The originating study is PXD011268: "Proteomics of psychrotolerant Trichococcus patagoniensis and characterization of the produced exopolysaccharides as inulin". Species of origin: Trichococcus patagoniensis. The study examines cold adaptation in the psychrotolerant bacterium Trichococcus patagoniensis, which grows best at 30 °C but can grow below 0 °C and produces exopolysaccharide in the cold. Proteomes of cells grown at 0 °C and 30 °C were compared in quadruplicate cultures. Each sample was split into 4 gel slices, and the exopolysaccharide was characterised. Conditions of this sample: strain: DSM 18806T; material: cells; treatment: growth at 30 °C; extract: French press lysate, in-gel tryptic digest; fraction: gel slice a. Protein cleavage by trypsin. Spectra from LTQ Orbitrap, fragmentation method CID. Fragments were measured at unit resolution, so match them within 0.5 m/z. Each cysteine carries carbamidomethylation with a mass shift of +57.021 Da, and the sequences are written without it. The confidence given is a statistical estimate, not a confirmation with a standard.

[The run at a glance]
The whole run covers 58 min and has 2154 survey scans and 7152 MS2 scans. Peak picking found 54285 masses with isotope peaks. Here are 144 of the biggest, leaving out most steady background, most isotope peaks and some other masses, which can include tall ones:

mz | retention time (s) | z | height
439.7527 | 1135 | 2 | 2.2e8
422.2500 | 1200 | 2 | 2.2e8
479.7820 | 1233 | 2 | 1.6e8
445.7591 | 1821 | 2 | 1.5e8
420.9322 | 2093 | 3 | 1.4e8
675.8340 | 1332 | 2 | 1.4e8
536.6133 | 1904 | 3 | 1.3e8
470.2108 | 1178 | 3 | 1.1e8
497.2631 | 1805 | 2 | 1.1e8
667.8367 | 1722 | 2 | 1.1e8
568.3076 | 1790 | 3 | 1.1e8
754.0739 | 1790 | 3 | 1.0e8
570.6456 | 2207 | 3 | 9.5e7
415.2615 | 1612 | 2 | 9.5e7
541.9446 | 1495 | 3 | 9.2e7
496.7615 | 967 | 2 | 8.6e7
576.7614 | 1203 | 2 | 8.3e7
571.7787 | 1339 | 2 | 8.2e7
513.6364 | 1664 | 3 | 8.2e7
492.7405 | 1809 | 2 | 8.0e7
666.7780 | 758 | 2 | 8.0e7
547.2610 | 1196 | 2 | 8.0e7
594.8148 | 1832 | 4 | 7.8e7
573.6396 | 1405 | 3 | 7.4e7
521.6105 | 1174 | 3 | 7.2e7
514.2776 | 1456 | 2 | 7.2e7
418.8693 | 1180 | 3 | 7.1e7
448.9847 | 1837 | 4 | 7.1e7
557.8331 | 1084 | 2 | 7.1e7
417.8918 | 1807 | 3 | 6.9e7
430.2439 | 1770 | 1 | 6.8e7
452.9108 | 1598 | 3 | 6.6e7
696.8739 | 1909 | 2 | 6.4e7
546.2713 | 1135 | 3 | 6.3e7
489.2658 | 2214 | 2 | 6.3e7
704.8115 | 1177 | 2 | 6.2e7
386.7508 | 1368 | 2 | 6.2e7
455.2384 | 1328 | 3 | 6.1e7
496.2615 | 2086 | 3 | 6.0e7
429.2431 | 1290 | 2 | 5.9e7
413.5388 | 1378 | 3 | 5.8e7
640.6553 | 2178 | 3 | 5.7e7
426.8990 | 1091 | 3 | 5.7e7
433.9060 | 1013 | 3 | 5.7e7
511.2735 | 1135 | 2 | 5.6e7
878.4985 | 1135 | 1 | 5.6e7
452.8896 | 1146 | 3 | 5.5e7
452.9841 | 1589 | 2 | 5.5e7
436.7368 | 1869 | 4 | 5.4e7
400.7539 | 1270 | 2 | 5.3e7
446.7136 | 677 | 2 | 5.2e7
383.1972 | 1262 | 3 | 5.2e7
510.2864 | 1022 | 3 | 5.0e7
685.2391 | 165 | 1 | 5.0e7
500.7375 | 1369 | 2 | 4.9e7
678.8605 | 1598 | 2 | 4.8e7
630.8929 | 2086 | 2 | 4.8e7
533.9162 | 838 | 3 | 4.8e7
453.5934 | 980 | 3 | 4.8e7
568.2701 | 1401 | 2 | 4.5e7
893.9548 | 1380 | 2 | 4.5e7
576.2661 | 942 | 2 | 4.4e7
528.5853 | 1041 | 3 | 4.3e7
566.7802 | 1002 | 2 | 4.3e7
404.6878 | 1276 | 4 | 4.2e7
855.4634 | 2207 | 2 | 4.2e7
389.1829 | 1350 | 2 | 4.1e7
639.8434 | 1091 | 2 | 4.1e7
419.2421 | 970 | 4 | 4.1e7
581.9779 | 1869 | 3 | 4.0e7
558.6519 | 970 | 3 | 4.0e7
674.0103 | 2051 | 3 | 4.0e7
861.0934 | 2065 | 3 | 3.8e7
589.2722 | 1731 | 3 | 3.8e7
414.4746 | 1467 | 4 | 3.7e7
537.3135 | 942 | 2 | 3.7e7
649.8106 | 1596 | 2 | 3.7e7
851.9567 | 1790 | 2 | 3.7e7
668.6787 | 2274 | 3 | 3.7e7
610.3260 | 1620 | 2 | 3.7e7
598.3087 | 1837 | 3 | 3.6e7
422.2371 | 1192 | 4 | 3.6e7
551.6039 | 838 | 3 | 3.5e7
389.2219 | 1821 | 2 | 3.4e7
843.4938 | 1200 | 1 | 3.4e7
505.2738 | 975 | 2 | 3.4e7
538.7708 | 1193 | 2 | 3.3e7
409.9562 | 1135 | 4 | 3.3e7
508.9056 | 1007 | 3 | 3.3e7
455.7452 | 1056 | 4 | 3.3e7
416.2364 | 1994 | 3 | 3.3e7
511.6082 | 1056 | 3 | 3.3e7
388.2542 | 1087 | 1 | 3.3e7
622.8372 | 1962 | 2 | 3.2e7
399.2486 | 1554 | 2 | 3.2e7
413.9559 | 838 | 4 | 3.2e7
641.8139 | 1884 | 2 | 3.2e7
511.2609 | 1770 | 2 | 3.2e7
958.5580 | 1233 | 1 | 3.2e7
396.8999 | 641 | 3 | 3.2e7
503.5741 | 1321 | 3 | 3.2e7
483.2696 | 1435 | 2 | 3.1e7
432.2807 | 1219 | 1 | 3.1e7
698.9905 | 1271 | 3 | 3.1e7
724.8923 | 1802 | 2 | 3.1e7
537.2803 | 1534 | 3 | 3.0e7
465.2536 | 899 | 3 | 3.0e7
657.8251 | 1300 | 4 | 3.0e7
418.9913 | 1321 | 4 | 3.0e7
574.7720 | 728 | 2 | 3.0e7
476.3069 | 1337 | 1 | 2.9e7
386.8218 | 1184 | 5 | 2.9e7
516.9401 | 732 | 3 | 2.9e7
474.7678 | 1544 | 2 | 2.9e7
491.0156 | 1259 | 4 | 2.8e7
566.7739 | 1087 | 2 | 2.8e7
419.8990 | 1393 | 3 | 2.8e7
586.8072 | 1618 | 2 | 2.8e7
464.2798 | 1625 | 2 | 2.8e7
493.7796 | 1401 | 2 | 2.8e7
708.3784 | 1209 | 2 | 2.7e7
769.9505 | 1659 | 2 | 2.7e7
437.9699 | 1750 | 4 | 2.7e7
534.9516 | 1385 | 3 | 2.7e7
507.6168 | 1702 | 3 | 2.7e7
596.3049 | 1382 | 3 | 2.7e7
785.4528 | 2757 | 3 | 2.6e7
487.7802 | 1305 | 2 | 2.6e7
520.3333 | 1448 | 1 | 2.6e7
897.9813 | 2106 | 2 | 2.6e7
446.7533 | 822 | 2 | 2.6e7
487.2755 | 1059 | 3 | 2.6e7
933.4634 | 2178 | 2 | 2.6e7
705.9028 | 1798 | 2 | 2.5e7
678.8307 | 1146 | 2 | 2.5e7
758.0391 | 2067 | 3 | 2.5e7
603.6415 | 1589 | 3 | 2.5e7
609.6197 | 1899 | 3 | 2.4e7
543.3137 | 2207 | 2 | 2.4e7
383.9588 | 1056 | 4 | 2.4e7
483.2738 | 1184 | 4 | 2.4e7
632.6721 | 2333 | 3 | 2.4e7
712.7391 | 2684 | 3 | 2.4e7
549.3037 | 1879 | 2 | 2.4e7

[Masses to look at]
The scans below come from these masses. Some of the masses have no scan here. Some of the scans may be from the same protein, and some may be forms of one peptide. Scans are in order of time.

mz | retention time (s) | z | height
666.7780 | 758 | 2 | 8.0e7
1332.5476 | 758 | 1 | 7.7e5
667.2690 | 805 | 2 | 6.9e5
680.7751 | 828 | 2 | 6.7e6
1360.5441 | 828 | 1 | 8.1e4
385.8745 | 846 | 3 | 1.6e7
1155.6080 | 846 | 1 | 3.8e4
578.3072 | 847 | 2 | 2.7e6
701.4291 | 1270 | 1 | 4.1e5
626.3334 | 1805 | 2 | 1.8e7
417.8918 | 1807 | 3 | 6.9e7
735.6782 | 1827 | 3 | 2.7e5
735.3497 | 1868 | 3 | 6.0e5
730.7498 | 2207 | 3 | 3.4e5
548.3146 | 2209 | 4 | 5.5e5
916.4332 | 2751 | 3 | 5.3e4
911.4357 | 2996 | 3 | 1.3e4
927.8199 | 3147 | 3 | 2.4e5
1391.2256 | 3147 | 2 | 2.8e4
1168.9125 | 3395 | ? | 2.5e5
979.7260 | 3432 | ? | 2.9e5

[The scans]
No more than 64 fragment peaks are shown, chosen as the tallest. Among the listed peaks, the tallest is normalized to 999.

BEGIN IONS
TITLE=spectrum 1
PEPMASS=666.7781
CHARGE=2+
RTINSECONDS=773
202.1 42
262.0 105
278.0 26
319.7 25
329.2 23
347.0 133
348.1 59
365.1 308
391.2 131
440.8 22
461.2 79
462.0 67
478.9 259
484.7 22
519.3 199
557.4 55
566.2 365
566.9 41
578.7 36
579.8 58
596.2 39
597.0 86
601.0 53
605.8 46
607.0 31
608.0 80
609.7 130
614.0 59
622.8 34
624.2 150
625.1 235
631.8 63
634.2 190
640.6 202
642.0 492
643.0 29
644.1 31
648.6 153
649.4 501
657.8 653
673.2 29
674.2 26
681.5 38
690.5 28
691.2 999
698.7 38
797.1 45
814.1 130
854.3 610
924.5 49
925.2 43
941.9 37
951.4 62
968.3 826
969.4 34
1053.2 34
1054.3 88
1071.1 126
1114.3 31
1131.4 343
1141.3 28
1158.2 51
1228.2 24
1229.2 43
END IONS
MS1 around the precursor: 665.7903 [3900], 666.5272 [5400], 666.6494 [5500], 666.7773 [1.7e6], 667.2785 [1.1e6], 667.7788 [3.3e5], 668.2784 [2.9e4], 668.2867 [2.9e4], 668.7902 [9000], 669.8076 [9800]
Leading candidate: NSYNYGDQESR
Match confidence: near certain
Other contenders: n/a
Source protein: Aldehyde-alcohol dehydrogenase (C8U37_1337, A0A2T5I843)
Labelled peaks: 202.1 (b2+); 262.0 (y2+); 347.0 (b3-H2O+); 365.1 (b3+); 391.2 (y3+); 461.2 (b4-H2O+); 478.9 (b4+); 484.7 (y8++); 519.3 (y4+); 566.2 (y9++); 609.7 (y10++); 624.2 (b5-H2O+); 625.1 (b5-NH3+); 634.2 (y5+); 642.0 (b5+); 643.0 (b5+ M+1); 657.8 (precursor-H2O++); 673.2 (y6-H2O+); 691.2 (y6+); 797.1 (b7-NH3+); 814.1 (b7+); 854.3 (y7+); 925.2 (b8-NH3+); 951.4 (y8-NH3+); 968.3 (y8+); 969.4 (y8+ M+1); 1053.2 (b9-H2O+); 1054.3 (b9-NH3+); 1114.3 (y9-NH3+); 1131.4 (y9+); 1141.3 (b10-NH3+); 1158.2 (b10+)

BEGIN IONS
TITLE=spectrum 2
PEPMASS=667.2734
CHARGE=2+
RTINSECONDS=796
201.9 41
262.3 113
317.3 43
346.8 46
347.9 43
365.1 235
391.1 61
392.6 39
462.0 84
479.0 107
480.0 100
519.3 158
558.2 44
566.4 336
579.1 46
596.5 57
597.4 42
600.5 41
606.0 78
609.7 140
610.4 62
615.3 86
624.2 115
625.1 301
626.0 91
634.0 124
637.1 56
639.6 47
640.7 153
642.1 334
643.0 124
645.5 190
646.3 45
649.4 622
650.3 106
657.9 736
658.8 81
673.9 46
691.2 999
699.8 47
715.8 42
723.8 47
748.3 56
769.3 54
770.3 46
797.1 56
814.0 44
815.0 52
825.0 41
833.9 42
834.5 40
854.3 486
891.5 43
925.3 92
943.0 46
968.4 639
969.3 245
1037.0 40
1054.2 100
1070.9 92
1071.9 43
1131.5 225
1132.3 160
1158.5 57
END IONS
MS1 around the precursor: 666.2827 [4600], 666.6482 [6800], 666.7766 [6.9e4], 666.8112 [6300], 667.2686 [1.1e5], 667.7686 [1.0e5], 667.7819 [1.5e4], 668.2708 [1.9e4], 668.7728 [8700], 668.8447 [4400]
Leading candidate: NSYNYGDQESR at M+1
Match confidence: very likely
Other contenders: n/a
Source protein: Aldehyde-alcohol dehydrogenase (C8U37_1337, A0A2T5I843)
Labelled peaks: 201.9 (b2+); 262.3 (y2+); 365.1 (b3+); 391.1 (y3+); 462.0 (b4-NH3+); 479.0 (b4+); 519.3 (y4+); 566.4 (y9++); 609.7 (y10++); 624.2 (b5-H2O+); 625.1 (b5-NH3+); 626.0 (b5-NH3+ M+1); 634.0 (y5+); 642.1 (b5+); 643.0 (b5+ M+1); 657.9 (precursor-H2O++); 691.2 (y6+); 797.1 (b7-NH3+); 854.3 (y7+); 925.3 (b8-NH3+); 968.4 (y8+); 969.3 (y8+ M+1); 1054.2 (b9-NH3+); 1131.5 (y9+); 1132.3 (y9+ M+1); 1158.5 (b10+)

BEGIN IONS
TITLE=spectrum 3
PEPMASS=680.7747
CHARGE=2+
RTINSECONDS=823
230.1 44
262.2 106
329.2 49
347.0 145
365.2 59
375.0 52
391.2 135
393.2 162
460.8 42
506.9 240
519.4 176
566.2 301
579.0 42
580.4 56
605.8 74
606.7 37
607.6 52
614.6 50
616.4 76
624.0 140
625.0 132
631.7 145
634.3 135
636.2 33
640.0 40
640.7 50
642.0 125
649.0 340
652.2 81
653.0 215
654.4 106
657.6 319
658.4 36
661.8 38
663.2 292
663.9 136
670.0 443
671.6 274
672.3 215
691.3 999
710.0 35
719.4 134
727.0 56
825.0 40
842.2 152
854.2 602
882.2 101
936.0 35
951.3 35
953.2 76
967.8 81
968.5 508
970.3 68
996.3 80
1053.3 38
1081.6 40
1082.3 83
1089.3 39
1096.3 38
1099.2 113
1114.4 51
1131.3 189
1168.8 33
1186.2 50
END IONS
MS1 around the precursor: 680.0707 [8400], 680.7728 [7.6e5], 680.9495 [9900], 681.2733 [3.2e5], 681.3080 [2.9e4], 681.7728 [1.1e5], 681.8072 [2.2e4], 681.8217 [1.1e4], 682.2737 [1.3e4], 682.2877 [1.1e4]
Against scan 1, the neutral mass is about 27.99 Da heavier. Recurring here: scan 1's y3+, y4+, y5+, y6+, y7+, y8+, y9+ and y9++. Moved by the same mass, divided by the ion's charge: that scan's b2+ to 230.1, b3+ to 393.2, b5+ to 670.0, b7+ to 842.2, y10++ to 624.0.
Leading candidate: NS[Formyl]YNYGDQESR
Match confidence: very likely
Other contenders: n/a
Source protein: Aldehyde-alcohol dehydrogenase (C8U37_1337, A0A2T5I843)
Labelled peaks: 230.1 (b2+); 262.2 (y2+); 365.2 (a3+); 391.2 (y3+); 393.2 (b3+); 519.4 (y4+); 566.2 (y9++); 616.4 (y5-H2O+); 624.0 (y10++); 634.3 (y5+); 652.2 (b5-H2O+); 670.0 (b5+); 671.6 (precursor-H2O++); 691.3 (y6+); 842.2 (b7+); 854.2 (y7+); 951.3 (y8-NH3+); 953.2 (b8-NH3+); 968.5 (y8+); 970.3 (b8+); 1082.3 (b9-NH3+); 1099.2 (b9+); 1114.4 (y9-NH3+); 1131.3 (y9+)

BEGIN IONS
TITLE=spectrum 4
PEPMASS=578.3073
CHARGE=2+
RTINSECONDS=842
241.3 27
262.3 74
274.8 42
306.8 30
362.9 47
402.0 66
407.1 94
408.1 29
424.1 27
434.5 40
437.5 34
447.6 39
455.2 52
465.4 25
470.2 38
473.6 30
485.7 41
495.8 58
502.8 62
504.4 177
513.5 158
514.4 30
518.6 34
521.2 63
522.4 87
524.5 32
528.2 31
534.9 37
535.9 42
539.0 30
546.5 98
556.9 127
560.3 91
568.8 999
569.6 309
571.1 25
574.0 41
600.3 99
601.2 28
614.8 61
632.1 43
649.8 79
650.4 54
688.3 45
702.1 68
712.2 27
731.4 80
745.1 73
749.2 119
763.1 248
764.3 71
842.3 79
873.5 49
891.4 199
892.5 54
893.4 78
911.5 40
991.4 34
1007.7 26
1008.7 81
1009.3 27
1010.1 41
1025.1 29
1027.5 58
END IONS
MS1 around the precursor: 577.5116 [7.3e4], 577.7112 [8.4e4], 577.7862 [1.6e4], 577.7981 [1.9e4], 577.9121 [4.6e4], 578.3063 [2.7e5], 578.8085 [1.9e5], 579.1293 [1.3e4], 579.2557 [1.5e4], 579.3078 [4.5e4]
Leading candidate: TYKIKDMEK
Match confidence: near certain
Other contenders: n/a
Source protein: Aldehyde-alcohol dehydrogenase (C8U37_1337, A0A2T5I843)
Labelled peaks: 407.1 (y3+); 408.1 (y3+ M+1); 568.8 (precursor-H2O++); 632.1 (y5-H2O+); 749.2 (b6+); 763.1 (y6+); 764.3 (y6+ M+1); 891.4 (y7+); 892.5 (y7+ M+1); 991.4 (b8-H2O+); 1009.3 (b8+)

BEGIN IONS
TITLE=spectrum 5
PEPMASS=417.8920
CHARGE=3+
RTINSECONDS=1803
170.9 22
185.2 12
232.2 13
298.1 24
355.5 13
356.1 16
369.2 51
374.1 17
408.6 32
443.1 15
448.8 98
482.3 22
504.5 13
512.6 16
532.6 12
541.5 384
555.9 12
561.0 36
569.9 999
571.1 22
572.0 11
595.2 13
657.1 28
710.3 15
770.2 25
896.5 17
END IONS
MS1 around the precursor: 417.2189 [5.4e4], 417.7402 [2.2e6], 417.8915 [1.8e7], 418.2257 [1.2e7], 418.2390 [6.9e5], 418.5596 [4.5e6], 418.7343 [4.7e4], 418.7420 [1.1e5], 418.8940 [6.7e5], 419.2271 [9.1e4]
Leading candidate: IGGQWDLIHGR
Match confidence: near certain
Other contenders: n/a
Source protein: Aldehyde-alcohol dehydrogenase (C8U37_1337, A0A2T5I843)
Labelled peaks: 170.9 (b2+); 298.1 (y5++); 369.2 (y3+); 448.8 (y7++); 482.3 (y4+); 541.5 (y9++); 569.9 (y10++); 657.1 (b6+); 710.3 (y6+); 770.2 (b7+)

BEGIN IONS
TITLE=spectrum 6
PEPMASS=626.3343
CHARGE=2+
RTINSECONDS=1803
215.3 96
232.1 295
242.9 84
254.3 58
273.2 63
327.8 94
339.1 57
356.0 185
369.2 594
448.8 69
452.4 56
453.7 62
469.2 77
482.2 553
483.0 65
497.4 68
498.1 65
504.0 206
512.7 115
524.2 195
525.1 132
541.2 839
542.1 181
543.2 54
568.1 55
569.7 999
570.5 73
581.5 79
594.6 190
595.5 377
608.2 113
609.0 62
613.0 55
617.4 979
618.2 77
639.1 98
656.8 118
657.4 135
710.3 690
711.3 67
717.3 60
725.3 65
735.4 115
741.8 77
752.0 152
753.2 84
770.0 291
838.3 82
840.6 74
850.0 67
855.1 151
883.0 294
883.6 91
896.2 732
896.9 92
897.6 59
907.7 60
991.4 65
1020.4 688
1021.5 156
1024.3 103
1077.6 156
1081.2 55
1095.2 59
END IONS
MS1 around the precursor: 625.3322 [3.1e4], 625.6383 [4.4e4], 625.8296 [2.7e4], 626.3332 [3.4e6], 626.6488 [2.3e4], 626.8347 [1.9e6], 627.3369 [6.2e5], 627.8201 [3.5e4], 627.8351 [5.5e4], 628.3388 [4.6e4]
Same neutral mass as scan 5, at another charge and at about the same time. Shared peaks include scan 5's b6+, y3+, y4+, y6+, y7++, y9++ and y10++.
Leading candidate: IGGQWDLIHGR
Match confidence: near certain
Other contenders: n/a
Source protein: Aldehyde-alcohol dehydrogenase (C8U37_1337, A0A2T5I843)
Labelled peaks: 232.1 (y2+); 339.1 (b4-NH3+); 356.0 (b4+); 369.2 (y3+); 448.8 (y7++); 482.2 (y4+); 512.7 (y8++); 524.2 (b5-H2O+); 541.2 (y9++); 569.7 (y10++); 595.5 (y5+); 617.4 (precursor-H2O++); 639.1 (b6-H2O+); 657.4 (b6+); 710.3 (y6+); 711.3 (y6+ M+1); 896.2 (y7+); 1020.4 (b9+); 1021.5 (b9+ M+1); 1024.3 (y8+); 1077.6 (b10+)

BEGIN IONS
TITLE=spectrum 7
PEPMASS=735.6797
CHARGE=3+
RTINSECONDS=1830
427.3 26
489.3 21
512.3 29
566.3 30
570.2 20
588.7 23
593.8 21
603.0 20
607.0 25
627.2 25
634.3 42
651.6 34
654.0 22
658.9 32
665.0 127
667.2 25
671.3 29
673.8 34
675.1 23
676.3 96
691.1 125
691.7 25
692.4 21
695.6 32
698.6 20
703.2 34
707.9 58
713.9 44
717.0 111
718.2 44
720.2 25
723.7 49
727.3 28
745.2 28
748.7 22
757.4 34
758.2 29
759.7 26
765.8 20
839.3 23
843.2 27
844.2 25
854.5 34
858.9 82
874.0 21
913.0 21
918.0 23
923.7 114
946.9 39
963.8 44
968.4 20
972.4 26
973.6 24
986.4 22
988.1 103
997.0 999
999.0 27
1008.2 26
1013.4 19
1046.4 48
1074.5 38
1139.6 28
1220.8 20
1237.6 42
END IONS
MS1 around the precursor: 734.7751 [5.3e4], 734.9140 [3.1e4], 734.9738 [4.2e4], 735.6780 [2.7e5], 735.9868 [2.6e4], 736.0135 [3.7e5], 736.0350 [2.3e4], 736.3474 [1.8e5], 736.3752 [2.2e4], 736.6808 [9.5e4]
Relative to scan 1, the neutral mass is about 872.48 Da heavier. Shared peaks include scan 1's y5+, y6+, y8+ and y9++. Shifted by that mass: that scan's b2+ to 1074.5 (b9+ here), b3+ to 1237.6 (b10+ here).
Leading candidate: LVFENLRN[Deamidated]SYNYGDQESR
Match confidence: very likely
Other contenders: LVFEN[Deamidated]LRNSYNYGDQESR - long shot
Source protein: Aldehyde-alcohol dehydrogenase (C8U37_1337, A0A2T5I843)
Labelled peaks for the leading candidate: 489.3 (b4+); 566.3 (y9++); 634.3 (y5+); 665.0 (y16+++); 676.3 (b11++); 691.1 (y6+); 858.9 (y14++); 923.7 (y15++); 968.4 (y8+); 972.4 (b16++); 988.1 (y16-H2O++); 997.0 (y16++); 1074.5 (b9+); 1237.6 (b10+)

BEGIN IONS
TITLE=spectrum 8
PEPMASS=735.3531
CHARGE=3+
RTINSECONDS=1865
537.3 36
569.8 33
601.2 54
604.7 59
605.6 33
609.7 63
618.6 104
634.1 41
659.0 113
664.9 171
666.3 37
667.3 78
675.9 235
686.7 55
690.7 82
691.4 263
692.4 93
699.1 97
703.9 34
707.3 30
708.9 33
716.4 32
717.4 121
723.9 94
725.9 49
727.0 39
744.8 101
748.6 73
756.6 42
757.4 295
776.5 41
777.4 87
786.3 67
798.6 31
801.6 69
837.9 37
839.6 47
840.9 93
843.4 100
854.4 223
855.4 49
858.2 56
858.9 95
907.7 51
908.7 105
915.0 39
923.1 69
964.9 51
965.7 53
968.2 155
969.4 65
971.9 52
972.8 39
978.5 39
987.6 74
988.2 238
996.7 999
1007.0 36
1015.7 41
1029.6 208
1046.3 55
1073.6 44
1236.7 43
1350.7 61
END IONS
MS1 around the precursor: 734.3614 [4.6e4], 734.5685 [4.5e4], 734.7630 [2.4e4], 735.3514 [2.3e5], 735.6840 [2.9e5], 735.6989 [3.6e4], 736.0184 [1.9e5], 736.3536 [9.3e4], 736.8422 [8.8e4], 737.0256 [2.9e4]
Against scan 7, this peptide measures about 0.98 Da lighter. Recurring here: scan 7's b11++, y6+, y14++, y16++ and y16+++.
Leading candidate: LVFENLRNSYNYGDQESR
Match confidence: near certain
Other contenders: n/a
Source protein: Aldehyde-alcohol dehydrogenase (C8U37_1337, A0A2T5I843)
Labelled peaks: 664.9 (y16+++); 675.9 (b11++); 691.4 (y6+); 692.4 (y6+ M+1); 716.4 (b6+); 744.8 (y12++); 757.4 (b12++); 777.4 (b13-NH3++ or b13-H2O++); 801.6 (y13++); 843.4 (b14++); 854.4 (y7+); 858.9 (y14++); 907.7 (b15++); 923.1 (y15++); 996.7 (y16++); 1015.7 (b17++); 1073.6 (b9+); 1236.7 (b10+); 1350.7 (b11+)

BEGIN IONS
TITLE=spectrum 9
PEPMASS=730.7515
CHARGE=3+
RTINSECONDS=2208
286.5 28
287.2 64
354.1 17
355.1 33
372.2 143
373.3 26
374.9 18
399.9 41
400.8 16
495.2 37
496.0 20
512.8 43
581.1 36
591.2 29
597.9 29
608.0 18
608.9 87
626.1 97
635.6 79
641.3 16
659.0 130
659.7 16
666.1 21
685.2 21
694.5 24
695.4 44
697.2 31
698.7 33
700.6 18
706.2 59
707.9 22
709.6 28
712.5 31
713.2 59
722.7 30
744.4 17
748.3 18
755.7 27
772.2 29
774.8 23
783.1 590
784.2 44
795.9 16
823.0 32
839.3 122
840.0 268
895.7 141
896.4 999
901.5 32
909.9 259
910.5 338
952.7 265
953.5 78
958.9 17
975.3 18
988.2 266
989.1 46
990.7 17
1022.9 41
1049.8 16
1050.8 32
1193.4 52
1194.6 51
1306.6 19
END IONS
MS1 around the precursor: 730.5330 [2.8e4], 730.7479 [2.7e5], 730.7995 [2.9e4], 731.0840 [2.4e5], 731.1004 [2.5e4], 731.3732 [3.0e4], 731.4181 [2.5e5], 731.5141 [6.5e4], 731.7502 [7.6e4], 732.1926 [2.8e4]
Leading candidate: TNAILLPHIIRYNAIDPQK
Match confidence: near certain
Other contenders: n/a
Source protein: Aldehyde-alcohol dehydrogenase (C8U37_1337, A0A2T5I843)
Labelled peaks: 372.2 (y3+); 373.3 (y3+ M+1); 399.9 (b4+); 608.9 (y10++); 626.1 (b6+); 659.0 (y17+++); 706.2 (b7-NH3+); 783.1 (y13++); 839.3 (y14++); 896.4 (y15++); 910.5 (b16++); 952.7 (y16++); 988.2 (y17++)

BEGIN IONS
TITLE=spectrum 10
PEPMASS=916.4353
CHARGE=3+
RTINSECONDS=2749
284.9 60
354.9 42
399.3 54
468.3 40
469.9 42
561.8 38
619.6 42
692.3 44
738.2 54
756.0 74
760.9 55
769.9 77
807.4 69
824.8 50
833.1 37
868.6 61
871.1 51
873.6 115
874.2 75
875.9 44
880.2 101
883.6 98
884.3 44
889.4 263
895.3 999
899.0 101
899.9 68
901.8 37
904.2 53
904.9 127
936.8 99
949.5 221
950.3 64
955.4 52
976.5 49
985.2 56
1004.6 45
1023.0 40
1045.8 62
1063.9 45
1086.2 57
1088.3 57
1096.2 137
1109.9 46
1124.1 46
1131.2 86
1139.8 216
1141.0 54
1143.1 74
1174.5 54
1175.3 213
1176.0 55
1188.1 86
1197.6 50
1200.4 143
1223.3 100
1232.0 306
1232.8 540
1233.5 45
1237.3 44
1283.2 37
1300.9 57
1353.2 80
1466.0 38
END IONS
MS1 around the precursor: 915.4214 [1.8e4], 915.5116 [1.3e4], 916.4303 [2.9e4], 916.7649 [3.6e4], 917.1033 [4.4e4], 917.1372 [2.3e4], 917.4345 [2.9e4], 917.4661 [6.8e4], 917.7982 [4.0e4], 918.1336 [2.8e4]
Leading candidate: M[Oxidation]HNASTM[Oxidation]AGMAFANAFLGISHSIAHK
Match confidence: likely
Other contenders: M[Oxidation]HNASTMAGM[Oxidation]AFANAFLGISHSIAHK - long shot
Source protein: Aldehyde-alcohol dehydrogenase (C8U37_1337, A0A2T5I843)
Labelled peaks for the leading candidate: 284.9 (b2+); 399.3 (b3+); 468.3 (y4+); 692.3 (y6+); 769.9 (b15++); 899.0 (y17-H2O++); 936.8 (y18++); 949.5 (y9+); 950.3 (y9+ M+1); 985.2 (b19++); 1096.2 (y21++); 1139.8 (y22++); 1175.3 (y23++); 1188.1 (b23-H2O++); 1232.0 (y24++); 1232.8 (b24++)

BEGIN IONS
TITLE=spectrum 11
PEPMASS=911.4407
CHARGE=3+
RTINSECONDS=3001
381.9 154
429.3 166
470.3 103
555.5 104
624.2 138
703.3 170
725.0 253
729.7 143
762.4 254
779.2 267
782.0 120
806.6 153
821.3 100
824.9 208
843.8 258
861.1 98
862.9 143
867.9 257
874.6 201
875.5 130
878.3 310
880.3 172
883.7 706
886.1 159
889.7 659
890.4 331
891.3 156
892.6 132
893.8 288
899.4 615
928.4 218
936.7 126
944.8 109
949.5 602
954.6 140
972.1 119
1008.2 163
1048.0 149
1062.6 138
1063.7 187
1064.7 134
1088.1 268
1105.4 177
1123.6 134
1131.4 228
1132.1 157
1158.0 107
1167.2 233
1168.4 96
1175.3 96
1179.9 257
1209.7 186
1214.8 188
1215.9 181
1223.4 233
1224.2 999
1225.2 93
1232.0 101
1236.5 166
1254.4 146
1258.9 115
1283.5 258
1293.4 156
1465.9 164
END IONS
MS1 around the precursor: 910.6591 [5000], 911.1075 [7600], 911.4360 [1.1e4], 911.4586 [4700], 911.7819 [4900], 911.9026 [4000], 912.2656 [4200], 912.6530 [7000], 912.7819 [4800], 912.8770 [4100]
Leading candidate: M[Oxidation]HNASTMAGMAFANAFLGISHSIAHK at M+1
Match confidence: very likely
Other contenders: M[Oxidation]HN[Deamidated]ASTMAGMAFANAFLGISHSIAHK - long shot
Source protein: Aldehyde-alcohol dehydrogenase (C8U37_1337, A0A2T5I843)
Labelled peaks for the leading candidate: 470.3 (b4+); 555.5 (y5+); 892.6 (y8+); 936.7 (y18++); 949.5 (y9+); 972.1 (y19++); 1062.6 (y10+); 1088.1 (y21++); 1167.2 (y23++); 1209.7 (y11+); 1224.2 (y24++); 1465.9 (y14+)

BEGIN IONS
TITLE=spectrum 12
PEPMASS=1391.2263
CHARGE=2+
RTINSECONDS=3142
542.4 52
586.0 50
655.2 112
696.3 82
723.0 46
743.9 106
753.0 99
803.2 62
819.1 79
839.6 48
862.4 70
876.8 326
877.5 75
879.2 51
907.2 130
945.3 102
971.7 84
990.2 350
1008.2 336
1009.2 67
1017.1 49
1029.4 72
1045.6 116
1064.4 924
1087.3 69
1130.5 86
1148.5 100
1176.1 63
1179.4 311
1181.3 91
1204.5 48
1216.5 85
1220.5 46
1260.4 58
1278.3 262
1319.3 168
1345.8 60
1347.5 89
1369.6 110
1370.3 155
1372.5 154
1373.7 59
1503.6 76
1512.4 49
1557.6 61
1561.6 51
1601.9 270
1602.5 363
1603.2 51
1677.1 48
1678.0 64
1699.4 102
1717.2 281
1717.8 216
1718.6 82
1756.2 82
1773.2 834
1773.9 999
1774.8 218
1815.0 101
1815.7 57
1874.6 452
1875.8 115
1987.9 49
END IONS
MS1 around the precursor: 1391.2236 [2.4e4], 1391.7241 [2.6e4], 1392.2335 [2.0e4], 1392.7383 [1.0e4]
Leading candidate: YPLADYALTPDVAIVDPQFVYSVPK
Match confidence: near certain
Other contenders: n/a
Source protein: Aldehyde-alcohol dehydrogenase (C8U37_1337, A0A2T5I843)
Labelled peaks: 696.3 (y12++); 723.0 (b6+); 879.2 (a8+); 907.2 (b8+); 990.2 (b9-H2O+); 1008.2 (b9+); 1009.2 (b9+ M+1); 1064.4 (y9+); 1087.3 (b10-H2O+); 1179.4 (y10+); 1204.5 (y22++); 1220.5 (b11+); 1260.4 (y11-H2O+); 1278.3 (y11+); 1319.3 (b12+); 1372.5 (b13-H2O+); 1373.7 (b13-H2O+ M+1); 1503.6 (b14+); 1561.6 (y14+); 1602.5 (b15+); 1717.8 (b16+); 1773.9 (y16+); 1774.8 (y16+ M+1); 1874.6 (y17+); 1875.8 (y17+ M+1); 1987.9 (y18+)

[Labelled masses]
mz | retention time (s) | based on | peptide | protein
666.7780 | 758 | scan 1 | NSYNYGDQESR | Aldehyde-alcohol dehydrogenase (A0A2T5I843)
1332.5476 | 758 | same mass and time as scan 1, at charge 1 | NSYNYGDQESR | Aldehyde-alcohol dehydrogenase (A0A2T5I843)
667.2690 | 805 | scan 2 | NSYNYGDQESR at M+1 | Aldehyde-alcohol dehydrogenase (A0A2T5I843)
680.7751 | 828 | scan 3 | NS[Formyl]YNYGDQESR | Aldehyde-alcohol dehydrogenase (A0A2T5I843)
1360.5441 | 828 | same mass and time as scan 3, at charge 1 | NS[Formyl]YNYGDQESR | Aldehyde-alcohol dehydrogenase (A0A2T5I843)
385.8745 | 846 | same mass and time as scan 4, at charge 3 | TYKIKDMEK | Aldehyde-alcohol dehydrogenase (A0A2T5I843)
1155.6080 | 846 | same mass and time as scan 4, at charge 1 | TYKIKDMEK | Aldehyde-alcohol dehydrogenase (A0A2T5I843)
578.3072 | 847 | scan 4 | TYKIKDMEK | Aldehyde-alcohol dehydrogenase (A0A2T5I843)
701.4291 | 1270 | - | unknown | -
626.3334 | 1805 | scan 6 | IGGQWDLIHGR | Aldehyde-alcohol dehydrogenase (A0A2T5I843)
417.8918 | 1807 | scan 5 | IGGQWDLIHGR | Aldehyde-alcohol dehydrogenase (A0A2T5I843)
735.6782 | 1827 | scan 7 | LVFENLRN[Deamidated]SYNYGDQESR (site uncertain) | Aldehyde-alcohol dehydrogenase (A0A2T5I843)
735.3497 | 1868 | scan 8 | LVFENLRNSYNYGDQESR | Aldehyde-alcohol dehydrogenase (A0A2T5I843)
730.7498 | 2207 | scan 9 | TNAILLPHIIRYNAIDPQK | Aldehyde-alcohol dehydrogenase (A0A2T5I843)
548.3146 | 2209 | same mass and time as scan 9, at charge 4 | TNAILLPHIIRYNAIDPQK | Aldehyde-alcohol dehydrogenase (A0A2T5I843)
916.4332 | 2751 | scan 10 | M[Oxidation]HNASTM[Oxidation]AGMAFANAFLGISHSIAHK (site uncertain) | Aldehyde-alcohol dehydrogenase (A0A2T5I843)
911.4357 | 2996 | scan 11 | M[Oxidation]HNASTMAGMAFANAFLGISHSIAHK at M+1 | Aldehyde-alcohol dehydrogenase (A0A2T5I843)
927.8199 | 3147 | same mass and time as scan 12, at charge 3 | YPLADYALTPDVAIVDPQFVYSVPK | Aldehyde-alcohol dehydrogenase (A0A2T5I843)
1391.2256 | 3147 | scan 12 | YPLADYALTPDVAIVDPQFVYSVPK | Aldehyde-alcohol dehydrogenase (A0A2T5I843)
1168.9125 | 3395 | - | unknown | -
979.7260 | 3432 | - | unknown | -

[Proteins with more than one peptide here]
- Scans 1, 2, 3, 4, 5, 6, 7, 8, 9, 10, 11 and 12: 7 peptides of Aldehyde-alcohol dehydrogenase (C8U37_1337, A0A2T5I843). These scans cover residues 589-597, 628-652, 689-706 and 709-764 of its 867 residues.